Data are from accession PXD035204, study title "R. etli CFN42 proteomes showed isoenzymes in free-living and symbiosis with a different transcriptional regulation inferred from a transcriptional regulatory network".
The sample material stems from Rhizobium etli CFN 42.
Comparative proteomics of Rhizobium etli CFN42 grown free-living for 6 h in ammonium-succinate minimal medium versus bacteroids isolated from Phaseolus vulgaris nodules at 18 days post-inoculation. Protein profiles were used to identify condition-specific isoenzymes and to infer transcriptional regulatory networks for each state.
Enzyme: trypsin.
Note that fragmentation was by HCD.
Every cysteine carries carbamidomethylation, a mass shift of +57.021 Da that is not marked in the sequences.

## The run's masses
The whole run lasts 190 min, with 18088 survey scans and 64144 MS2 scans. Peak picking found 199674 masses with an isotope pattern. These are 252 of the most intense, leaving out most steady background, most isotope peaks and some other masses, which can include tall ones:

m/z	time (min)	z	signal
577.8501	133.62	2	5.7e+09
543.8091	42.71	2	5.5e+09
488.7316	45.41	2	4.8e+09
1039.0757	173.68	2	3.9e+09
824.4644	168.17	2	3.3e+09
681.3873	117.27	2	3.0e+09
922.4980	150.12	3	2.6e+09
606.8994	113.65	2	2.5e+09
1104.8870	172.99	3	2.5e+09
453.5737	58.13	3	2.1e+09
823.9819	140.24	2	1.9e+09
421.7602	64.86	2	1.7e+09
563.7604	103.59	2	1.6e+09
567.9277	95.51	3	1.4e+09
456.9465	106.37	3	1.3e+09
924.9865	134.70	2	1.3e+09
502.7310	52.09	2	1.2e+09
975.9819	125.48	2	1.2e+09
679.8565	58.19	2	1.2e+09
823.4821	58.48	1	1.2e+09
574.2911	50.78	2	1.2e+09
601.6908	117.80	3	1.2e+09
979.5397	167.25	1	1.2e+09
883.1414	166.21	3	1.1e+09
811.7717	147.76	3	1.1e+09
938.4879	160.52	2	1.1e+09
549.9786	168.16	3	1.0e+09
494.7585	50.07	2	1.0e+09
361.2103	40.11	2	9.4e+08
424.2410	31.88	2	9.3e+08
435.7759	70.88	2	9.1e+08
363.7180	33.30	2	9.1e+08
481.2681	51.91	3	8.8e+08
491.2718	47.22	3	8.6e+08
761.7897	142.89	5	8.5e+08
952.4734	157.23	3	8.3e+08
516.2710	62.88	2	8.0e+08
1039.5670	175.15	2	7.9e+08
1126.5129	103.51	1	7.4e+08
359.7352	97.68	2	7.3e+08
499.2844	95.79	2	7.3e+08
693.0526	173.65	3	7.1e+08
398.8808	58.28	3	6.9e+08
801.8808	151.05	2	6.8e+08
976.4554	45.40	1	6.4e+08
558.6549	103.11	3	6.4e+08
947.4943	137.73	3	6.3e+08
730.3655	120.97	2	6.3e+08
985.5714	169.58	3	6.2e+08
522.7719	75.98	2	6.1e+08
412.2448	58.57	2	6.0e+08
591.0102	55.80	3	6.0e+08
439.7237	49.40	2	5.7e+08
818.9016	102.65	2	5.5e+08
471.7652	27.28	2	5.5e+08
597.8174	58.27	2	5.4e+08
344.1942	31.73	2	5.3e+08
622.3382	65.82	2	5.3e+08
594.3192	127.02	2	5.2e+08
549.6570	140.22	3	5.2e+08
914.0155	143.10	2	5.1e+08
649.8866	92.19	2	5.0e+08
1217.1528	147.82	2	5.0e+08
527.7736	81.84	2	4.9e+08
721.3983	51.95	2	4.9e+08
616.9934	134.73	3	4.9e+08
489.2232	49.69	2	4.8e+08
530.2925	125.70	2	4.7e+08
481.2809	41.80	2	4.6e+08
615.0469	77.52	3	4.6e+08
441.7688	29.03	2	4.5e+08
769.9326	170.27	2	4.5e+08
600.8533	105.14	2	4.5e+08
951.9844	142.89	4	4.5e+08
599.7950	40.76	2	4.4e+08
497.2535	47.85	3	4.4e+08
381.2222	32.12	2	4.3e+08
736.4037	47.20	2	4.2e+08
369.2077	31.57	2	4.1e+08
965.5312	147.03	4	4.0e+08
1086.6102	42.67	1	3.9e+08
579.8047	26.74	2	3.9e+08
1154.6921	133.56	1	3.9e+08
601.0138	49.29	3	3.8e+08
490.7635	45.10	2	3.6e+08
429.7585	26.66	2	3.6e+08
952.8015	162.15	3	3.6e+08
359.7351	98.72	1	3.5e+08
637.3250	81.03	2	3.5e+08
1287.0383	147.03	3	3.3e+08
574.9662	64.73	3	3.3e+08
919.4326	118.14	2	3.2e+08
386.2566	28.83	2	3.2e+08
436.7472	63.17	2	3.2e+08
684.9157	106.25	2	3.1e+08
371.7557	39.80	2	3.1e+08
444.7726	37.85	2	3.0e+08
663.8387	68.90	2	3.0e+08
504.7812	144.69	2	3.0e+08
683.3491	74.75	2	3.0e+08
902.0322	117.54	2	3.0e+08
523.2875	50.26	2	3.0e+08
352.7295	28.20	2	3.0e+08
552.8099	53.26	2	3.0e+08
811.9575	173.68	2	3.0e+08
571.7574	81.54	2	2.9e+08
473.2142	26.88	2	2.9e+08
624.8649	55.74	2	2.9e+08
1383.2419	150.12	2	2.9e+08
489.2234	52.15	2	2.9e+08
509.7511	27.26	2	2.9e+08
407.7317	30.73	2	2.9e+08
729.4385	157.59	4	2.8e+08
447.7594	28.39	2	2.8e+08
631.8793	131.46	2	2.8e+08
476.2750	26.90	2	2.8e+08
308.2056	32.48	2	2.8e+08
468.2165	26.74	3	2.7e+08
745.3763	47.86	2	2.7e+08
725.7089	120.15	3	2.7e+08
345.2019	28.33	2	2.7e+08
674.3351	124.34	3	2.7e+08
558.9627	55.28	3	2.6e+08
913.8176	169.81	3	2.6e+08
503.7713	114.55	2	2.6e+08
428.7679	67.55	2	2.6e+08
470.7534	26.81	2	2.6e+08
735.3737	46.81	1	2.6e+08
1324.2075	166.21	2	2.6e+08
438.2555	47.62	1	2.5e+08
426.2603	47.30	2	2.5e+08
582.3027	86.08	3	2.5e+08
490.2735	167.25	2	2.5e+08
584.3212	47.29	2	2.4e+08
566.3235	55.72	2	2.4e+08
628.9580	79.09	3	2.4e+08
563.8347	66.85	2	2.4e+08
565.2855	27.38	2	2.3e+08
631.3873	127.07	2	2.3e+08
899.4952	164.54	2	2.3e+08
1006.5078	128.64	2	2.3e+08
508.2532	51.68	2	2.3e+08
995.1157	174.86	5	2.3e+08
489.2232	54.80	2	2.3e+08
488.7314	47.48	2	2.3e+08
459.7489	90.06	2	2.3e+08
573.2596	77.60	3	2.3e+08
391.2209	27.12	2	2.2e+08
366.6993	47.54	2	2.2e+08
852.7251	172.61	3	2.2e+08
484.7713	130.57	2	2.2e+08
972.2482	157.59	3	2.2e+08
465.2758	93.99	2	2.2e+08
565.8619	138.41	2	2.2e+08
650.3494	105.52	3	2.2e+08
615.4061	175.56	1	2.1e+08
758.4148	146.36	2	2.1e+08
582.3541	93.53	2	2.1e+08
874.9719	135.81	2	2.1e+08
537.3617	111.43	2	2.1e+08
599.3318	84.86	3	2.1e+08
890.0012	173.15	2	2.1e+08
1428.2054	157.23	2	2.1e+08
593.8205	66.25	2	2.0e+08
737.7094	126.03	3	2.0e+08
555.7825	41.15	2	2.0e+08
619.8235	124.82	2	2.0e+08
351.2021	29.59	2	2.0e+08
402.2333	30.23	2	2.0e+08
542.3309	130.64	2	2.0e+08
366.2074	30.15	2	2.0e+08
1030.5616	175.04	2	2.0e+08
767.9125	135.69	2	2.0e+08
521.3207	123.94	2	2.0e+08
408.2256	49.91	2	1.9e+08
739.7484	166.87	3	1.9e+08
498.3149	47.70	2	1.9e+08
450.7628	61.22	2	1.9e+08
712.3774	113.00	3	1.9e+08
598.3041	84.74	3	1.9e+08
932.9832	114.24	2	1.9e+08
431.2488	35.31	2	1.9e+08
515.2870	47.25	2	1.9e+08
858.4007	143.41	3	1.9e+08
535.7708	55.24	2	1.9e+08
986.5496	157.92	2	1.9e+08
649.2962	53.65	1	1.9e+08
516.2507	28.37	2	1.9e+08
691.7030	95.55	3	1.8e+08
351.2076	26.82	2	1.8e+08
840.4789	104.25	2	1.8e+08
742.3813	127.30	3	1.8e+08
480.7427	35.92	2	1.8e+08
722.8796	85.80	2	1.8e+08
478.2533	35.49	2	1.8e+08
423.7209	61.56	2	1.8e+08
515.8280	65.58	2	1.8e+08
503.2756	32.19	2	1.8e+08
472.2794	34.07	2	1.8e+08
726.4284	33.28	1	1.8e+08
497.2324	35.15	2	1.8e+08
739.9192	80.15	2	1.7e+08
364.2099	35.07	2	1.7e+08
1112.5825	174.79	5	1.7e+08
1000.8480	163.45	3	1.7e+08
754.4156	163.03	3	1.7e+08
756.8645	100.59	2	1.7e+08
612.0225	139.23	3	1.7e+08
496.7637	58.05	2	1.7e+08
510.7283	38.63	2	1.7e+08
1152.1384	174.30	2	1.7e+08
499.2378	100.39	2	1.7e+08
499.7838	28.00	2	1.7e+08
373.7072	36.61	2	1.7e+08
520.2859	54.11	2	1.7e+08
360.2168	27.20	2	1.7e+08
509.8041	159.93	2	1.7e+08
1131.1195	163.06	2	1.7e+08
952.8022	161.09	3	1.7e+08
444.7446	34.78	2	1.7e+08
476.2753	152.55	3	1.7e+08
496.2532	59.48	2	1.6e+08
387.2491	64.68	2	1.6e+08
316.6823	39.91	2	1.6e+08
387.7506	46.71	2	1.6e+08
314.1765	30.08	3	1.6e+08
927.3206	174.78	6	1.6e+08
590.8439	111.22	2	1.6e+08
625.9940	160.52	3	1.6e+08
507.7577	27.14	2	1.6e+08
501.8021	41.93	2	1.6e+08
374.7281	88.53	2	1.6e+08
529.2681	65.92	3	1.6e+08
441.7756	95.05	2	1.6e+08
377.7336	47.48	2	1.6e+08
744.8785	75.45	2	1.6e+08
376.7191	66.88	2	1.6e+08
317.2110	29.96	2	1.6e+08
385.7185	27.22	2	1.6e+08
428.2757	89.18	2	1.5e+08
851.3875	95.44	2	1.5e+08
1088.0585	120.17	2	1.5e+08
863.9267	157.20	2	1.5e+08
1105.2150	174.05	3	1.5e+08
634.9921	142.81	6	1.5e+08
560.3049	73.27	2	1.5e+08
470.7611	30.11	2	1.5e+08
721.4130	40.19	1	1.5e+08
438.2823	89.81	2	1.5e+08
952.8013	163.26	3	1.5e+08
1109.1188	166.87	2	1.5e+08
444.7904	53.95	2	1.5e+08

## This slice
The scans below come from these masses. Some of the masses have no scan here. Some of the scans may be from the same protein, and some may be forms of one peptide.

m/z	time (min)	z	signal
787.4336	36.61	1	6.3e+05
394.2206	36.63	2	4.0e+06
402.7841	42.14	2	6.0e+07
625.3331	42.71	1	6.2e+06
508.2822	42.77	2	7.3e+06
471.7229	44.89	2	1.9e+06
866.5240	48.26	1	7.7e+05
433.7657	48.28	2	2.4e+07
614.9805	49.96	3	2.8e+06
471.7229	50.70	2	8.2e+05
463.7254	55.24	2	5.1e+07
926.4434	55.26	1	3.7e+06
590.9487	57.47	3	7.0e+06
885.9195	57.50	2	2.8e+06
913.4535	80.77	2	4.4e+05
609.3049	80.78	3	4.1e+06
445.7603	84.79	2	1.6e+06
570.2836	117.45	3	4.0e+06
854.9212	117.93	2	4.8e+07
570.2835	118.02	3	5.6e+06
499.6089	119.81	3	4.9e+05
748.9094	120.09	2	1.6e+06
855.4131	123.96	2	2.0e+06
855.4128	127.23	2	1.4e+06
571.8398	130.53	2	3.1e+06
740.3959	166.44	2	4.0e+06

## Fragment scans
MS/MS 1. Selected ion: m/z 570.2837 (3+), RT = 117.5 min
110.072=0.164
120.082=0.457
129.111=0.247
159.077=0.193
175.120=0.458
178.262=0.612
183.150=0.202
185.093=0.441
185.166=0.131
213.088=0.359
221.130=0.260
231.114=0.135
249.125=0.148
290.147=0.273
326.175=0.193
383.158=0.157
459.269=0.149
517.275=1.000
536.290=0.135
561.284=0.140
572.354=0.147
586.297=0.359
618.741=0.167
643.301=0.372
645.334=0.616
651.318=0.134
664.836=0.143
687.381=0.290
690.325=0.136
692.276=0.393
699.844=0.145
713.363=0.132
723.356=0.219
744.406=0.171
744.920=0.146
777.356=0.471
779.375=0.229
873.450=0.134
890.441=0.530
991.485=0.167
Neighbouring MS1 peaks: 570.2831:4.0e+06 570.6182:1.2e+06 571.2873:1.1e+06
Top hit: DAPPPPFDQVQDQVR [high]
Peak identities: imm F = 120.082 | a2+ = 159.077 | y1+ = 175.120 | y4+ = 517.275 | PPPPF internal = 536.290 | y5+ = 645.334 | PPPPFD internal = 651.318 | y11++ = 664.836 | y12++ = 713.363 | y6+ = 744.406

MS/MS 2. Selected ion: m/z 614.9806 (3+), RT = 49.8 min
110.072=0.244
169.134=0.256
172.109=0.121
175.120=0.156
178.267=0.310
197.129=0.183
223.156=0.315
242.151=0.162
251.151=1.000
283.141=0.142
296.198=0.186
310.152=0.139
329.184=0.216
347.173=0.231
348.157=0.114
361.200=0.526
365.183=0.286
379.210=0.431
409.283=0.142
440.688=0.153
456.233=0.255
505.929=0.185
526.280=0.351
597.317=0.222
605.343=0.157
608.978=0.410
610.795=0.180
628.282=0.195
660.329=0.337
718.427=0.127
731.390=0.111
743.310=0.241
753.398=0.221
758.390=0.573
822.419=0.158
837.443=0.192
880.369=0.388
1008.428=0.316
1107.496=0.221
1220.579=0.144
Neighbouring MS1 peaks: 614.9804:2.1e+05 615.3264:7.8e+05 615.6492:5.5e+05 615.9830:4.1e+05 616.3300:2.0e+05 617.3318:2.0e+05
Top hit: QAGAPVVLVQHDGDSGHR [very high]
Peak identities: imm H = 110.072 | PV-CO internal = 169.134 | a2+ = 172.109 | y1+ = 175.120 | PV internal = 197.129 | PVV internal = 296.198 | b4-H2O+ = 310.152 | PVVL internal = 409.283 | y8++ = 440.688 | y4+ = 456.233 | b7-H2O+ = 605.343 | prec-H2O+++ = 608.978 | y11++ = 610.795 | y6+ = 628.282 | y12++ = 660.329 | b8-H2O+ = 718.427 | y7+ = 743.310 | y14++ = 758.390 | y16++ = 822.419 | y8+ = 880.369 | y9+ = 1008.428 | y10+ = 1107.496 | y11+ = 1220.579

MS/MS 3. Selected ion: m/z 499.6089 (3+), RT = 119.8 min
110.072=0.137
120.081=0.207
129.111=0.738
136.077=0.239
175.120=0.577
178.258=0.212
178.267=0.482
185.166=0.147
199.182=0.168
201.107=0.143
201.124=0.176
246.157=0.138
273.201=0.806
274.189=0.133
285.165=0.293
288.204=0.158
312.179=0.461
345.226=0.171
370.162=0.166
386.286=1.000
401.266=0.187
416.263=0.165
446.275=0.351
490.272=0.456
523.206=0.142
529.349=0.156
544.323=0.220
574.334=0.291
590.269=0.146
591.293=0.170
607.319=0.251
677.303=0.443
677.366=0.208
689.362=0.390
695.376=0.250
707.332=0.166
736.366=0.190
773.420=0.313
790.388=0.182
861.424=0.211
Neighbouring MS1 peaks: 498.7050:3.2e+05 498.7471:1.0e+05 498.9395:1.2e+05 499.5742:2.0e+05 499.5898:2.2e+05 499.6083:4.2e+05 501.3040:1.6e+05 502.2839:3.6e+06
Top hit: QPLVDAALDQTVAR [very high]
Peak identities: y1+ = 175.120 | y2+ = 246.157 | y3+ = 345.226 | y4+ = 446.275 | y5+ = 574.334 | b7-H2O+ = 677.366 | y6+ = 689.362 | b7+ = 695.376

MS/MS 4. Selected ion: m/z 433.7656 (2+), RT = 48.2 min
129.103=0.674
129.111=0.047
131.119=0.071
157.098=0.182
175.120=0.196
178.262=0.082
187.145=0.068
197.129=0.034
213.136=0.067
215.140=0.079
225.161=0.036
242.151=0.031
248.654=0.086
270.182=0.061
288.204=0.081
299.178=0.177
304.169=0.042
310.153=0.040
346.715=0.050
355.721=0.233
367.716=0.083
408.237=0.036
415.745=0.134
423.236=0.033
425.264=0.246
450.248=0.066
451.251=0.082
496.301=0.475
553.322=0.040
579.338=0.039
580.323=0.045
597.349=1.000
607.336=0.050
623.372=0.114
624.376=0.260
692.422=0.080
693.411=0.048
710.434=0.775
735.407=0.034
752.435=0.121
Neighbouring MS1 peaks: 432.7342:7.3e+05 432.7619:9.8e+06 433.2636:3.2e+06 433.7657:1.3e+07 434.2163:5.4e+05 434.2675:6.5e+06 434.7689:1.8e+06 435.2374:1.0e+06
Top hit: GVLTAHLR [very high]
Peak identities: a2+ = 129.103 | b2+ = 157.098 | y1+ = 175.120 | LT-CO internal = 187.145 | LT-H2O internal = 197.129 | LT internal = 215.140 | y4++ = 248.654 | b3+ = 270.182 | y2+ = 288.204 | y5++ = 299.178 | TAH internal = 310.153 | y6-H2O++ = 346.715 | y6++ = 355.721 | y3-NH3+ = 408.237 | LTAH internal = 423.236 | y3+ = 425.264 | y4+ = 496.301 | y5-H2O+ = 579.338 | y5-NH3+ = 580.323 | y5+ = 597.349 | y6-NH3+ = 693.411 | y6+ = 710.434

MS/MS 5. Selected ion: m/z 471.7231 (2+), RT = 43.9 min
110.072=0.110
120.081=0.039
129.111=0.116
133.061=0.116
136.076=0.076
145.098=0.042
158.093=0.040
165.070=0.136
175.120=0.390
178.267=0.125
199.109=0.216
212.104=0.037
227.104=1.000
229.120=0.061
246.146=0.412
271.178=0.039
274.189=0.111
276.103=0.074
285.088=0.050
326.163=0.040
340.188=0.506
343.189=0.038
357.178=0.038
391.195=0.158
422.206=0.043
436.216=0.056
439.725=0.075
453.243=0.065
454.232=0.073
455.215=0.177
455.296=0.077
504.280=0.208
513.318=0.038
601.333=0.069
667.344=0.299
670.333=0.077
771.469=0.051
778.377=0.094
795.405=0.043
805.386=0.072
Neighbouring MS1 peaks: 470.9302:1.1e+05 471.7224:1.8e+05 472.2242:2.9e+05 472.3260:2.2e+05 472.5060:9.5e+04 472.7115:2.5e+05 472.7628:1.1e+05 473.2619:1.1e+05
Top hit: M[Oxidation]QYLTDR [very high]
Peak identities: imm Y = 136.076 | y1-NH3+ = 158.093 | y1+ = 175.120 | b2-CH4SO+ = 212.104 | b2+ = 276.103 | y3+ = 391.195 | prec-CH4SO++ = 439.725 | y4+ = 504.280 | y5+ = 667.344 | y6-NH3+ = 778.377 | y6+ = 795.405

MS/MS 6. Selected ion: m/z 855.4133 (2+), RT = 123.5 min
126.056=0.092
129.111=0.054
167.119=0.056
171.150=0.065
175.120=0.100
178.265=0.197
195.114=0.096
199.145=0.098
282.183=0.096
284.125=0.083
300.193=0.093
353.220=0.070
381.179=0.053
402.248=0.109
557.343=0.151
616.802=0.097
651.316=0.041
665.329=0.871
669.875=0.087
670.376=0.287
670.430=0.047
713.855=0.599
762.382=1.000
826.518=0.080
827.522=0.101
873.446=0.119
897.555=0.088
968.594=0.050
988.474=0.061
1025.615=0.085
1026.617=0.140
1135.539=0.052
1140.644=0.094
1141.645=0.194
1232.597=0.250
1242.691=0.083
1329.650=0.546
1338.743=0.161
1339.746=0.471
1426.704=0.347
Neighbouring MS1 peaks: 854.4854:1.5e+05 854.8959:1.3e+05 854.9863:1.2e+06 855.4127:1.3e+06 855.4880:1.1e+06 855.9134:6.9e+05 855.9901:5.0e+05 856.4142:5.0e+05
Top hit: DAPPPPFDQ[Deamidated]VQDQVR [low]; DAPPPPFDQVQ[Deamidated]DQVR [low]
Too few site-determining ions to place the modification firmly.
Peak identities, assuming the first: PP-CO internal = 167.119 | y1+ = 175.120 | PP internal = 195.114 | b3+ = 284.125 | b4+ = 381.179 | y3+ = 402.248 | y10++ = 616.802 | PPPPFD internal = 651.316 | y11++ = 665.329 | y12++ = 713.855 | y13++ = 762.382 | y7+ = 873.446 | y8+ = 988.474 | y9+ = 1135.539 | y10+ = 1232.597 | y11+ = 1329.650 | y12+ = 1426.704

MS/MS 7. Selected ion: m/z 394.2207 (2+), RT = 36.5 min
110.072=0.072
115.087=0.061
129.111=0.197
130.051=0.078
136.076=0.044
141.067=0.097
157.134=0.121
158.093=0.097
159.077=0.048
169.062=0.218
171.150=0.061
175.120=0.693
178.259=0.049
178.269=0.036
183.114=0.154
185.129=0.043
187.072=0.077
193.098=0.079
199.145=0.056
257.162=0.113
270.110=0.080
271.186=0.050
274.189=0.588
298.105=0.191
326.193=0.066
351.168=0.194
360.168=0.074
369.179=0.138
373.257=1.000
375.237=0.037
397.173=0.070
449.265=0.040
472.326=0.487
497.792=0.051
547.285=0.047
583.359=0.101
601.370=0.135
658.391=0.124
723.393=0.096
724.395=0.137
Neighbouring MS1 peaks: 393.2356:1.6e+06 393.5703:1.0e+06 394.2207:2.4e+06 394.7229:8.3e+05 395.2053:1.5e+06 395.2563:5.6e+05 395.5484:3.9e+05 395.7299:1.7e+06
Top hit: EGEVVVR [very high]
Peak identities: y1-NH3+ = 158.093 | a2+ = 159.077 | b2-H2O+ = 169.062 | VV-CO internal = 171.150 | y1+ = 175.120 | b2+ = 187.072 | VV internal = 199.145 | y2-NH3+ = 257.162 | y2+ = 274.189 | b3-H2O+ = 298.105 | y3+ = 373.257 | b4-H2O+ = 397.173 | y4+ = 472.326 | y5-H2O+ = 583.359 | y5+ = 601.370 | y6+ = 658.391

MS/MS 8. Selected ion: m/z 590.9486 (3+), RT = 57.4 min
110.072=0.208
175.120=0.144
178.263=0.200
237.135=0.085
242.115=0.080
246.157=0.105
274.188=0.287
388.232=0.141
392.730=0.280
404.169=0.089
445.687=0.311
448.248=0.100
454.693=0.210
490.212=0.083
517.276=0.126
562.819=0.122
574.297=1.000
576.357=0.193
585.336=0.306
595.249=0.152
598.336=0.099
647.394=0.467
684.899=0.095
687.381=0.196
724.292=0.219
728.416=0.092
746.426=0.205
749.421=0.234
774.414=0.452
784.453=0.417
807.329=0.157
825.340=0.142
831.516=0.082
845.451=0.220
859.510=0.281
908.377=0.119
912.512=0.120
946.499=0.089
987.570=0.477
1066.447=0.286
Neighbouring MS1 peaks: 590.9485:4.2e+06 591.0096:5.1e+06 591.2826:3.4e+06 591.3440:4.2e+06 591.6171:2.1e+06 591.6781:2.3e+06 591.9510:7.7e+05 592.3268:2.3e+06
Top hit: HVAGDDETTASLGEAAAR [very high]
Peak identities: imm H = 110.072 | y1+ = 175.120 | b2+ = 237.135 | y2+ = 246.157 | y4+ = 388.232 | b8-H2O++ = 404.169 | b9-H2O++ = 454.693 | b10-H2O++ = 490.212 | y5+ = 517.276 | y6+ = 574.297 | b6+ = 595.249 | y7+ = 687.381 | b7+ = 724.292 | y8+ = 774.414 | b8-H2O+ = 807.329 | b8+ = 825.340 | y9+ = 845.451 | b9-H2O+ = 908.377 | y10+ = 946.499 | b11-H2O+ = 1066.447

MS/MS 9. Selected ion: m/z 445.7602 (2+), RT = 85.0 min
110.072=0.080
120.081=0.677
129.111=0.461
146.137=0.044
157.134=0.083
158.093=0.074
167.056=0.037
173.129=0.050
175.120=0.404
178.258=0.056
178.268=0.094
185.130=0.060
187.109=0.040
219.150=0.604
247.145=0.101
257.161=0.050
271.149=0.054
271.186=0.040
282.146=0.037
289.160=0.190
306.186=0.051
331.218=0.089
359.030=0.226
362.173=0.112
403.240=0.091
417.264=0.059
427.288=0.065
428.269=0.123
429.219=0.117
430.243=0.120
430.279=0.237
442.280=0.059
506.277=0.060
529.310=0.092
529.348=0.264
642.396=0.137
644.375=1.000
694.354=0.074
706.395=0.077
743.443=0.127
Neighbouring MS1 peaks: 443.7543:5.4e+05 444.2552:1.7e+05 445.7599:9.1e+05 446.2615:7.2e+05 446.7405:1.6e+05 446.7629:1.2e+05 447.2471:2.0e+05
Top hit: FVDVGVVR [very high]
Peak identities: imm F = 120.081 | y1-NH3+ = 158.093 | y1+ = 175.120 | a2+ = 219.150 | b2+ = 247.145 | y2-NH3+ = 257.161 | b3+ = 362.173 | y4+ = 430.279 | y5+ = 529.348 | y6+ = 644.375 | y7+ = 743.443

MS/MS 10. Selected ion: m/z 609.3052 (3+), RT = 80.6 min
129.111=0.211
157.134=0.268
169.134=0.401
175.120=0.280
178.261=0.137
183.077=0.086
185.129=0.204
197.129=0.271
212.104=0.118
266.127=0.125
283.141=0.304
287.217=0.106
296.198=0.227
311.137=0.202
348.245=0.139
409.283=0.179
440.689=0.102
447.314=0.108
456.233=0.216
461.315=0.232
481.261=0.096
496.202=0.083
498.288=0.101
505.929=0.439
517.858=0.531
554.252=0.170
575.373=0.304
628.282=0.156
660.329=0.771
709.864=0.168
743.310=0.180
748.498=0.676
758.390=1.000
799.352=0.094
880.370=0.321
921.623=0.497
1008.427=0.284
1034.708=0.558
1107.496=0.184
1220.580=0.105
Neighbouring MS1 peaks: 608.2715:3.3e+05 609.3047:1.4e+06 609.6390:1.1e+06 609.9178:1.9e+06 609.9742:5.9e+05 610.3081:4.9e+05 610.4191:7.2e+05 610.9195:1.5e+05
Relative to scan 2, the neutral mass is about 17.03 Da lighter. The peaks in common include scan 2's y7+, y8+, y8++, y9+, y10+, y11+, y12++ and y14++.
Top hit: [Gln->pyro-Glu]-QAGAPVVLVQHDGDSGHR [very high]
Peak identities: PV-CO internal = 169.134 | y1+ = 175.120 | b2+ = 183.077 | PV internal = 197.129 | a3+ = 212.104 | QH internal = 266.127 | a4+ = 283.141 | PVV internal = 296.198 | b4+ = 311.137 | PVVL internal = 409.283 | y8++ = 440.689 | y4+ = 456.233 | y9-NH3++ = 496.202 | y10++ = 554.252 | y6+ = 628.282 | y12++ = 660.329 | y13++ = 709.864 | y7+ = 743.310 | y14++ = 758.390 | y8+ = 880.370 | y9+ = 1008.427 | y10+ = 1107.496 | y11+ = 1220.580

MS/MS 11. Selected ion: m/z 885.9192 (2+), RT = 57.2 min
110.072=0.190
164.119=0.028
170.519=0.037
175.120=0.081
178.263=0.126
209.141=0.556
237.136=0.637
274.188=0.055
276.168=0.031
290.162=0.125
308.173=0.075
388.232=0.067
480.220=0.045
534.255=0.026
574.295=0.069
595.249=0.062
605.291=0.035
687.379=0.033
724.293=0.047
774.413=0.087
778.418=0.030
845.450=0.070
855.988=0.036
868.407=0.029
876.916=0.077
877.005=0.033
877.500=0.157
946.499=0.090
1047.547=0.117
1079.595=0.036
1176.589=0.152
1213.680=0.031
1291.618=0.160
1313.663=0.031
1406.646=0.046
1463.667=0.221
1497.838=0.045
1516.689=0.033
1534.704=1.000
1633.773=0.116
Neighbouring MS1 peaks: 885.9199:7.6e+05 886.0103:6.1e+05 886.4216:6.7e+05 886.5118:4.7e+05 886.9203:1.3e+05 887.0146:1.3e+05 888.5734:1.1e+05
Same neutral mass as scan 8, at another charge and at about the same time. Recurring here: that scan's b7+, y1+, y4+, y6+, y7+, y8+, y9+ and y10+.
Top hit: HVAGDDETTASLGEAAAR [very high]
Peak identities: imm H = 110.072 | y1+ = 175.120 | a2+ = 209.141 | b2+ = 237.136 | b3-H2O+ = 290.162 | b3+ = 308.173 | y4+ = 388.232 | b5+ = 480.220 | y6+ = 574.295 | b6+ = 595.249 | y7+ = 687.379 | b7+ = 724.293 | y8+ = 774.413 | y9+ = 845.450 | prec-H2O++ = 876.916 | y10+ = 946.499 | y11+ = 1047.547 | y12+ = 1176.589 | y13+ = 1291.618 | y14+ = 1406.646 | y15+ = 1463.667 | y16-H2O+ = 1516.689 | y16+ = 1534.704 | y17+ = 1633.773

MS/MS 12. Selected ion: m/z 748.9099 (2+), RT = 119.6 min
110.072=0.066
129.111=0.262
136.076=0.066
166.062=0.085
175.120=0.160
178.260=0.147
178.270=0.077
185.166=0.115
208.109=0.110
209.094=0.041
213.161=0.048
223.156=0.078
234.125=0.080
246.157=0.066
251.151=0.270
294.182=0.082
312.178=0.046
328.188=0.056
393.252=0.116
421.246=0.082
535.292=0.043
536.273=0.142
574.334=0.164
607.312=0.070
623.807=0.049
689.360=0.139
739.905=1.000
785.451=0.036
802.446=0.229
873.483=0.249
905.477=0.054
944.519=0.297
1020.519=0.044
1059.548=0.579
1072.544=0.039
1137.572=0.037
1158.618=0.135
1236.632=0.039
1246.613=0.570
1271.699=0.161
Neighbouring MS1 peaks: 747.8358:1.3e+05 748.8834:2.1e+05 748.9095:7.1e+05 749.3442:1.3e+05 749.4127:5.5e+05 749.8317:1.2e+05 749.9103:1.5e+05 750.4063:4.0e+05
Same neutral mass as scan 3, in a different charge state and at about the same time. Recurring here: scan 3's y1+, y2+, y5+ and y6+.
Top hit: QPLVDAALDQTVAR [very high]
Peak identities: y1+ = 175.120 | LV-CO internal = 185.166 | b2-H2O+ = 208.109 | b2-NH3+ = 209.094 | LV internal = 213.161 | y2+ = 246.157 | LVD internal = 328.188 | b4-NH3+ = 421.246 | b5-H2O+ = 535.292 | b5-NH3+ = 536.273 | y5+ = 574.334 | b6-NH3+ = 607.312 | y6+ = 689.360 | prec-H2O++ = 739.905 | y7+ = 802.446 | y8+ = 873.483 | b9-H2O+ = 905.477 | y9+ = 944.519 | y10+ = 1059.548 | y11+ = 1158.618 | y12+ = 1271.699

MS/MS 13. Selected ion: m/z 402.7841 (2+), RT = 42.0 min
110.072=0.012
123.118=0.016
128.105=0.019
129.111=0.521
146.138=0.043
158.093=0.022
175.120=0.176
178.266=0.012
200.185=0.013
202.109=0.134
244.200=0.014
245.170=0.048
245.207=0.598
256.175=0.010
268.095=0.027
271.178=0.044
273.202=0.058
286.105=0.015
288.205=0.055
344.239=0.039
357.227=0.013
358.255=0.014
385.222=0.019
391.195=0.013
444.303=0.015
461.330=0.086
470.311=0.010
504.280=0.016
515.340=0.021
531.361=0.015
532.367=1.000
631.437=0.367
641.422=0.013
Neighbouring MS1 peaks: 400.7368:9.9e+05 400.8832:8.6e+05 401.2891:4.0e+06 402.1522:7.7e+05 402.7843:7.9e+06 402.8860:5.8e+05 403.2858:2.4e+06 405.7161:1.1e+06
Top hit: no confident match

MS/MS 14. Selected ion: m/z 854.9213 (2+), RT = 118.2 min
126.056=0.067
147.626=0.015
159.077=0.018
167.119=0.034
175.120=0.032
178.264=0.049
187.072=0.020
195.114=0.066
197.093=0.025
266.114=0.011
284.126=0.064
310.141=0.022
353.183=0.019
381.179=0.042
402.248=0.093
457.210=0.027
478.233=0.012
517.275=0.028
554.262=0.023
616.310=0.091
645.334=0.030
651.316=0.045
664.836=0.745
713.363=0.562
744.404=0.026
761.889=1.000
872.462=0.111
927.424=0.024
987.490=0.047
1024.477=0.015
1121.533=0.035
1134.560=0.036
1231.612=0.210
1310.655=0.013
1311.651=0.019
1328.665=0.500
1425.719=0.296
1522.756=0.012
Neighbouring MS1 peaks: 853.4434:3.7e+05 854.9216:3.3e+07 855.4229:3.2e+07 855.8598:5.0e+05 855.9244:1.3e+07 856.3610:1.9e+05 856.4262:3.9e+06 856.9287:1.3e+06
The same neutral mass as scan 1, in a different charge state. Recurring here: scan 1's y1+, y4+, y5+, y6+, y11++ and y12++.
Top hit: DAPPPPFDQVQDQVR [very high]
Peak identities: a2+ = 159.077 | PP-CO internal = 167.119 | y1+ = 175.120 | b2+ = 187.072 | PP internal = 195.114 | b3-H2O+ = 266.114 | b3+ = 284.126 | a4+ = 353.183 | b4+ = 381.179 | y3+ = 402.248 | PPFD internal = 457.210 | b5+ = 478.233 | y4+ = 517.275 | PPPFD internal = 554.262 | y10++ = 616.310 | y5+ = 645.334 | PPPPFD internal = 651.316 | y11++ = 664.836 | y12++ = 713.363 | y6+ = 744.404 | y13++ = 761.889 | y7+ = 872.462 | y8+ = 987.490 | y9+ = 1134.560 | y10+ = 1231.612 | y11-H2O+ = 1310.655 | y11-H2O+ isotope = 1311.651 | y11+ = 1328.665 | y12+ = 1425.719

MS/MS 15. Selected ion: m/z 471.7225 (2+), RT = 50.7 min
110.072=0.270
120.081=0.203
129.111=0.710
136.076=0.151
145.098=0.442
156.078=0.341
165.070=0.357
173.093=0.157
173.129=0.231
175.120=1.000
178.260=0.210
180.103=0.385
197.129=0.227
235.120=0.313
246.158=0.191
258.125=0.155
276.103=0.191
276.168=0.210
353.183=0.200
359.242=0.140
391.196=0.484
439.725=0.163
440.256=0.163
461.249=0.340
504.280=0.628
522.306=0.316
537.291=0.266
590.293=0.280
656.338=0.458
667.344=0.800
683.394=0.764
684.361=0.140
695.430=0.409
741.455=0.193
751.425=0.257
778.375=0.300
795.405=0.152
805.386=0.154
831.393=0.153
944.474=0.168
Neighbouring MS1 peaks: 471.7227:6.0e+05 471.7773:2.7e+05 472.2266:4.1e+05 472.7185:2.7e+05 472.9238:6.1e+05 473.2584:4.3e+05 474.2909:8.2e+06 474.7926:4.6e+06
The same precursor as scan 5, but 7 min later. Shared peaks include that scan's b2+, y1+, y3+, y4+, y5+ and y6+.
Top hit: M[Oxidation]QYLTDR [very high]
Peak identities: imm Y = 136.076 | y1+ = 175.120 | b2+ = 276.103 | y3+ = 391.196 | prec-CH4SO++ = 439.725 | y4+ = 504.280 | y5+ = 667.344 | y6-NH3+ = 778.375 | y6+ = 795.405

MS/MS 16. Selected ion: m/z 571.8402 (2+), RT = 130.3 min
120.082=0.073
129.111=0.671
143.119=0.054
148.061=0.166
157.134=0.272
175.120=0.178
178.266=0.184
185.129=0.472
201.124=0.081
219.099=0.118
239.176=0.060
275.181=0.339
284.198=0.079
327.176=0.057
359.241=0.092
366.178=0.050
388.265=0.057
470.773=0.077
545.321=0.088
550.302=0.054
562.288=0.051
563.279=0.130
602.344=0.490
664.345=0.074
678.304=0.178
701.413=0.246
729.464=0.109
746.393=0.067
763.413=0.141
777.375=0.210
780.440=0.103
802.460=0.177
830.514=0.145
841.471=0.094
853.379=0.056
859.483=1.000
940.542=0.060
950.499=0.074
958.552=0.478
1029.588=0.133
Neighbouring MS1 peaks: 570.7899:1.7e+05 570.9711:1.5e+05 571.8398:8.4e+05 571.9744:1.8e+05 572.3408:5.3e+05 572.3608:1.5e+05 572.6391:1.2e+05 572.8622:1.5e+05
Top hit: LAVGTVGWALR [very high]
Peak identities: a2+ = 157.134 | y1+ = 175.120 | b2+ = 185.129 | TV internal = 201.124 | b3+ = 284.198 | y3+ = 359.241 | y9-H2O++ = 470.773 | y4+ = 545.321 | y5+ = 602.344 | y6+ = 701.413 | y7+ = 802.460 | y8-H2O+ = 841.471 | y8+ = 859.483 | y9-H2O+ = 940.542 | y9+ = 958.552 | y10+ = 1029.588

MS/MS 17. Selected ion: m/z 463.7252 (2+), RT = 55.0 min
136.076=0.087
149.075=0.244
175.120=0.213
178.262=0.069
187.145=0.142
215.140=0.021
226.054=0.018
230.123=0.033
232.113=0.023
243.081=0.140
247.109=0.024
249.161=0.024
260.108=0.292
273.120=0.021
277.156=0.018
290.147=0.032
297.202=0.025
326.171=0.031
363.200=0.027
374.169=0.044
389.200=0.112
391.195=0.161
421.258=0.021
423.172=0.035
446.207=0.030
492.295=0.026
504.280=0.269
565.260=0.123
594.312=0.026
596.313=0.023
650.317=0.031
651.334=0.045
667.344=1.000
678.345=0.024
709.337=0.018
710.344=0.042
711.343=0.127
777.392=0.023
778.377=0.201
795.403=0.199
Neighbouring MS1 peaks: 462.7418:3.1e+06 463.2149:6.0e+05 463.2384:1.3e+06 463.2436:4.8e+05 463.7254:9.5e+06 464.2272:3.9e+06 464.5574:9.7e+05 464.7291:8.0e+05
Against scan 15, this peptide measures about 15.99 Da lighter. The peaks in common include that scan's y1+, y3+, y4+, y5+ and y6+. Moved by the same mass: scan 15's b2+ to 260.108.
Top hit: MQYLTDR [very high]
Peak identities: imm Y = 136.076 | y1+ = 175.120 | LT-CO internal = 187.145 | LT internal = 215.140 | a2+ = 232.113 | b2-NH3+ = 243.081 | YL-CO internal = 249.161 | b2+ = 260.108 | y2-NH3+ = 273.120 | YL internal = 277.156 | y2+ = 290.147 | y3-NH3+ = 374.169 | y6-H2O++ = 389.200 | y3+ = 391.195 | b3+ = 423.172 | y4+ = 504.280 | y5-NH3+ = 650.317 | y5+ = 667.344 | y6-H2O+ = 777.392 | y6-NH3+ = 778.377 | y6+ = 795.403

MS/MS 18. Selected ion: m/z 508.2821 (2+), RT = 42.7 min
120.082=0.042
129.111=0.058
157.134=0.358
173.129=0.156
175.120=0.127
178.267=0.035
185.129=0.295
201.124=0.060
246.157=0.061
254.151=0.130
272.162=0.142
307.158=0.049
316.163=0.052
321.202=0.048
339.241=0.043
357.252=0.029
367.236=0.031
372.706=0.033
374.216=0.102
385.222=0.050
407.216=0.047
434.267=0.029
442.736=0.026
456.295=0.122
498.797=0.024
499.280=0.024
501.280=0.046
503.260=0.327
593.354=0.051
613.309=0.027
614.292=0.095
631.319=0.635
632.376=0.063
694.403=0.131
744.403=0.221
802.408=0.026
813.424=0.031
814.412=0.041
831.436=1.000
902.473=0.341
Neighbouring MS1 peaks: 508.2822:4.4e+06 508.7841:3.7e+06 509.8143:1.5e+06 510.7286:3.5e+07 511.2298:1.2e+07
Top hit: LASLQEQAR [very high]
Peak identities: a2+ = 157.134 | SL-CO internal = 173.129 | y1+ = 175.120 | b2+ = 185.129 | SL internal = 201.124 | y2+ = 246.157 | b3-H2O+ = 254.151 | b3+ = 272.162 | y5-H2O++ = 307.158 | y5++ = 316.163 | b4-H2O+ = 367.236 | y6++ = 372.706 | y3+ = 374.216 | y7-H2O++ = 407.216 | y8-H2O++ = 442.736 | prec-H2O++ = 499.280 | y4+ = 503.260 | y5-H2O+ = 613.309 | y5-NH3+ = 614.292 | y5+ = 631.319 | y6+ = 744.403 | y7-H2O+ = 813.424 | y7-NH3+ = 814.412 | y7+ = 831.436 | y8+ = 902.473

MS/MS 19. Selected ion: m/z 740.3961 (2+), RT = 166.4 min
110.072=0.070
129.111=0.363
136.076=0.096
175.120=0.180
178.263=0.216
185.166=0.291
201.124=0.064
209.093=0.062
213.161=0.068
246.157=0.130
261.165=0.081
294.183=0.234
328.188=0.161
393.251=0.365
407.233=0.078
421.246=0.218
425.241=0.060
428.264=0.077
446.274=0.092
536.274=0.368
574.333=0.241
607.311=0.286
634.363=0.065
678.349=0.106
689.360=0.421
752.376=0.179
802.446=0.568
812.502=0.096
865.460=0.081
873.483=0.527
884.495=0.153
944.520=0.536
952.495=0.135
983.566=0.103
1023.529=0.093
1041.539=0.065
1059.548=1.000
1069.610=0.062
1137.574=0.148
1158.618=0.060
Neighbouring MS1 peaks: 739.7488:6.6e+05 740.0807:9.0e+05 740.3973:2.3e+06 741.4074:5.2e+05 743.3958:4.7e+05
Against scan 3, this peptide measures about 17.03 Da lighter. Shared peaks include scan 3's y1+, y2+, y4+, y5+ and y6+. Shifted by that mass: scan 3's b7+ to 678.349.
Top hit: [Gln->pyro-Glu]-QPLVDAALDQTVAR [very high]
Peak identities: y1+ = 175.120 | LV-CO internal = 185.166 | TV internal = 201.124 | b2+ = 209.093 | LV internal = 213.161 | y2+ = 246.157 | a3+ = 294.183 | LVD internal = 328.188 | a4+ = 393.251 | b4+ = 421.246 | PLVD internal = 425.241 | y4-H2O+ = 428.264 | y4+ = 446.274 | b5+ = 536.274 | y5+ = 574.333 | b6+ = 607.311 | b7+ = 678.349 | y6+ = 689.360 | y7+ = 802.446 | y8+ = 873.483 | y9+ = 944.520 | y10-H2O+ = 1041.539 | y10+ = 1059.548 | y11+ = 1158.618

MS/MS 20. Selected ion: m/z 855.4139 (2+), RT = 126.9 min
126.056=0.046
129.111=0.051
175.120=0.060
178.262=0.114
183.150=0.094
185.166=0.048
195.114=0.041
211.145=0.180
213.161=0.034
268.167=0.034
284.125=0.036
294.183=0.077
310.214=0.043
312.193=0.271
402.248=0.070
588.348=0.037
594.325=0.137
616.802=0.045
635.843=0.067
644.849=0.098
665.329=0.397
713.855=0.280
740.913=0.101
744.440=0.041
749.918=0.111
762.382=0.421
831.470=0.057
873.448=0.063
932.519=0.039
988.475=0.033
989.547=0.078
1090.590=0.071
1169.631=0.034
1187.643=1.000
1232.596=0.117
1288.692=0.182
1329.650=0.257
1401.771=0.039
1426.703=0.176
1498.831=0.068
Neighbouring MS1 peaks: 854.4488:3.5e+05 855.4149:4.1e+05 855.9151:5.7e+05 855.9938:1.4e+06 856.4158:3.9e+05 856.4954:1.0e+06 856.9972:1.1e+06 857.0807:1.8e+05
Top hit: DAPPPPFDQ[Deamidated]VQDQVR [low]; DAPPPPFDQVQ[Deamidated]DQVR [low]
Too few site-determining ions to place the modification firmly.
Peak identities, assuming the first: y1+ = 175.120 | b3+ = 284.125 | y3+ = 402.248 | y10++ = 616.802 | y11++ = 665.329 | y12++ = 713.855 | y13++ = 762.382 | y7+ = 873.448 | y8+ = 988.475 | y10+ = 1232.596 | y11+ = 1329.650 | y12+ = 1426.703

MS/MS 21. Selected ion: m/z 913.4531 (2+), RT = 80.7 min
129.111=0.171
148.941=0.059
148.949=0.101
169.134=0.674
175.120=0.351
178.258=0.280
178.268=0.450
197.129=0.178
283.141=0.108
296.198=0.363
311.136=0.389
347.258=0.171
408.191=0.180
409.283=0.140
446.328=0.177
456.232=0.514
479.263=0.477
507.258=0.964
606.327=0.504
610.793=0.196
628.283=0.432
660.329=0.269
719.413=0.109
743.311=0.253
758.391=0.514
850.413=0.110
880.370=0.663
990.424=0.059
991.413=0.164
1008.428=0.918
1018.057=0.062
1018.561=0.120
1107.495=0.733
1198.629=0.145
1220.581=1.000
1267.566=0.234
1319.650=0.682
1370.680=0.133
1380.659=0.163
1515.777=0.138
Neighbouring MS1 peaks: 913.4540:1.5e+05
Same neutral mass as scan 10, in a different charge state and at about the same time. Recurring here: that scan's y6+, y7+, y8+, y9+, y10+, y11+, y12++ and y14++.
Top hit: [Gln->pyro-Glu]-QAGAPVVLVQHDGDSGHR [very high]
Peak identities: PV-CO internal = 169.134 | y1+ = 175.120 | PV internal = 197.129 | a4+ = 283.141 | PVV internal = 296.198 | b4+ = 311.136 | b5+ = 408.191 | PVVL internal = 409.283 | y4+ = 456.232 | a6+ = 479.263 | b6+ = 507.258 | b7+ = 606.327 | y11++ = 610.793 | y6+ = 628.283 | y12++ = 660.329 | b8+ = 719.413 | y7+ = 743.311 | y14++ = 758.391 | y8+ = 880.370 | y9-H2O+ = 990.424 | y9+ = 1008.428 | y10+ = 1107.495 | b12+ = 1198.629 | y11+ = 1220.581 | y12+ = 1319.650 | b14+ = 1370.680 | y14+ = 1515.777

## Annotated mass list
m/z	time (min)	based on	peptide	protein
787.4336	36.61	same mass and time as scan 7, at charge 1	EGEVVVR	Probable isochorismatase protein (Q2K7R5)
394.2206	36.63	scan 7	EGEVVVR	Probable isochorismatase protein (Q2K7R5)
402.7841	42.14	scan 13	unknown	-
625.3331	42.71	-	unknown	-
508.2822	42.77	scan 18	LASLQEQAR	Probable isochorismatase protein (Q2K7R5)
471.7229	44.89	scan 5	M[Oxidation]QYLTDR	ppiD2
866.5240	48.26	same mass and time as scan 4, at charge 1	GVLTAHLR	fabH
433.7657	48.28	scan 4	GVLTAHLR	fabH
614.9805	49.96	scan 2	QAGAPVVLVQHDGDSGHR	Probable isochorismatase protein (Q2K7R5)
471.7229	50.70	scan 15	M[Oxidation]QYLTDR	ppiD2
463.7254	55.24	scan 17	MQYLTDR	ppiD2
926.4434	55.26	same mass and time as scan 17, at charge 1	MQYLTDR	ppiD2
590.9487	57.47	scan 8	HVAGDDETTASLGEAAAR	fabH
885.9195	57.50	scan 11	HVAGDDETTASLGEAAAR	fabH
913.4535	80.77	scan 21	[Gln->pyro-Glu]-QAGAPVVLVQHDGDSGHR	Probable isochorismatase protein (Q2K7R5)
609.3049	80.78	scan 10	[Gln->pyro-Glu]-QAGAPVVLVQHDGDSGHR	Probable isochorismatase protein (Q2K7R5)
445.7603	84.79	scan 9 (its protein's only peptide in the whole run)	FVDVGVVR	Hypothetical conserved protein (Q2K1D8) (rests on one peptide)
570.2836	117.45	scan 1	DAPPPPFDQVQDQVR	ppiD2
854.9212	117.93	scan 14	DAPPPPFDQVQDQVR	ppiD2
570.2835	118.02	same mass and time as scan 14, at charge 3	DAPPPPFDQVQDQVR	ppiD2
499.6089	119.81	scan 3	QPLVDAALDQTVAR	Probable isochorismatase protein (Q2K7R5)
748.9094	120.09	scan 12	QPLVDAALDQTVAR	Probable isochorismatase protein (Q2K7R5)
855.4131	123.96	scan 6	DAPPPPFDQ[Deamidated]VQDQVR (site uncertain)	ppiD2
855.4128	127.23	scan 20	DAPPPPFDQ[Deamidated]VQDQVR (site uncertain)	ppiD2
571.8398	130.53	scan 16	LAVGTVGWALR	Probable isochorismatase protein (Q2K7R5)
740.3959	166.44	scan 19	[Gln->pyro-Glu]-QPLVDAALDQTVAR	Probable isochorismatase protein (Q2K7R5)

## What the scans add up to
- Scans 1, 5, 6, 14, 15, 17 and 20: 2 peptides of Parvulin-like PPIase (ppiD2, Q2K3R8). These scans cover residues 94-100 and 227-241 of its 293 residues.
- Scans 2, 3, 7, 10, 12, 16, 18, 19 and 21: 5 peptides of Probable isochorismatase protein (RHE_CH02341, Q2K7R5). These scans cover residues 24-75 and 82-88 of its 186 residues.
- Scans 4, 8 and 11: 2 peptides of Beta-ketoacyl-[acyl-carrier-protein] synthase III (fabH, Q2KA01). These scans cover residues 22-39 and 158-165 of its 301 residues.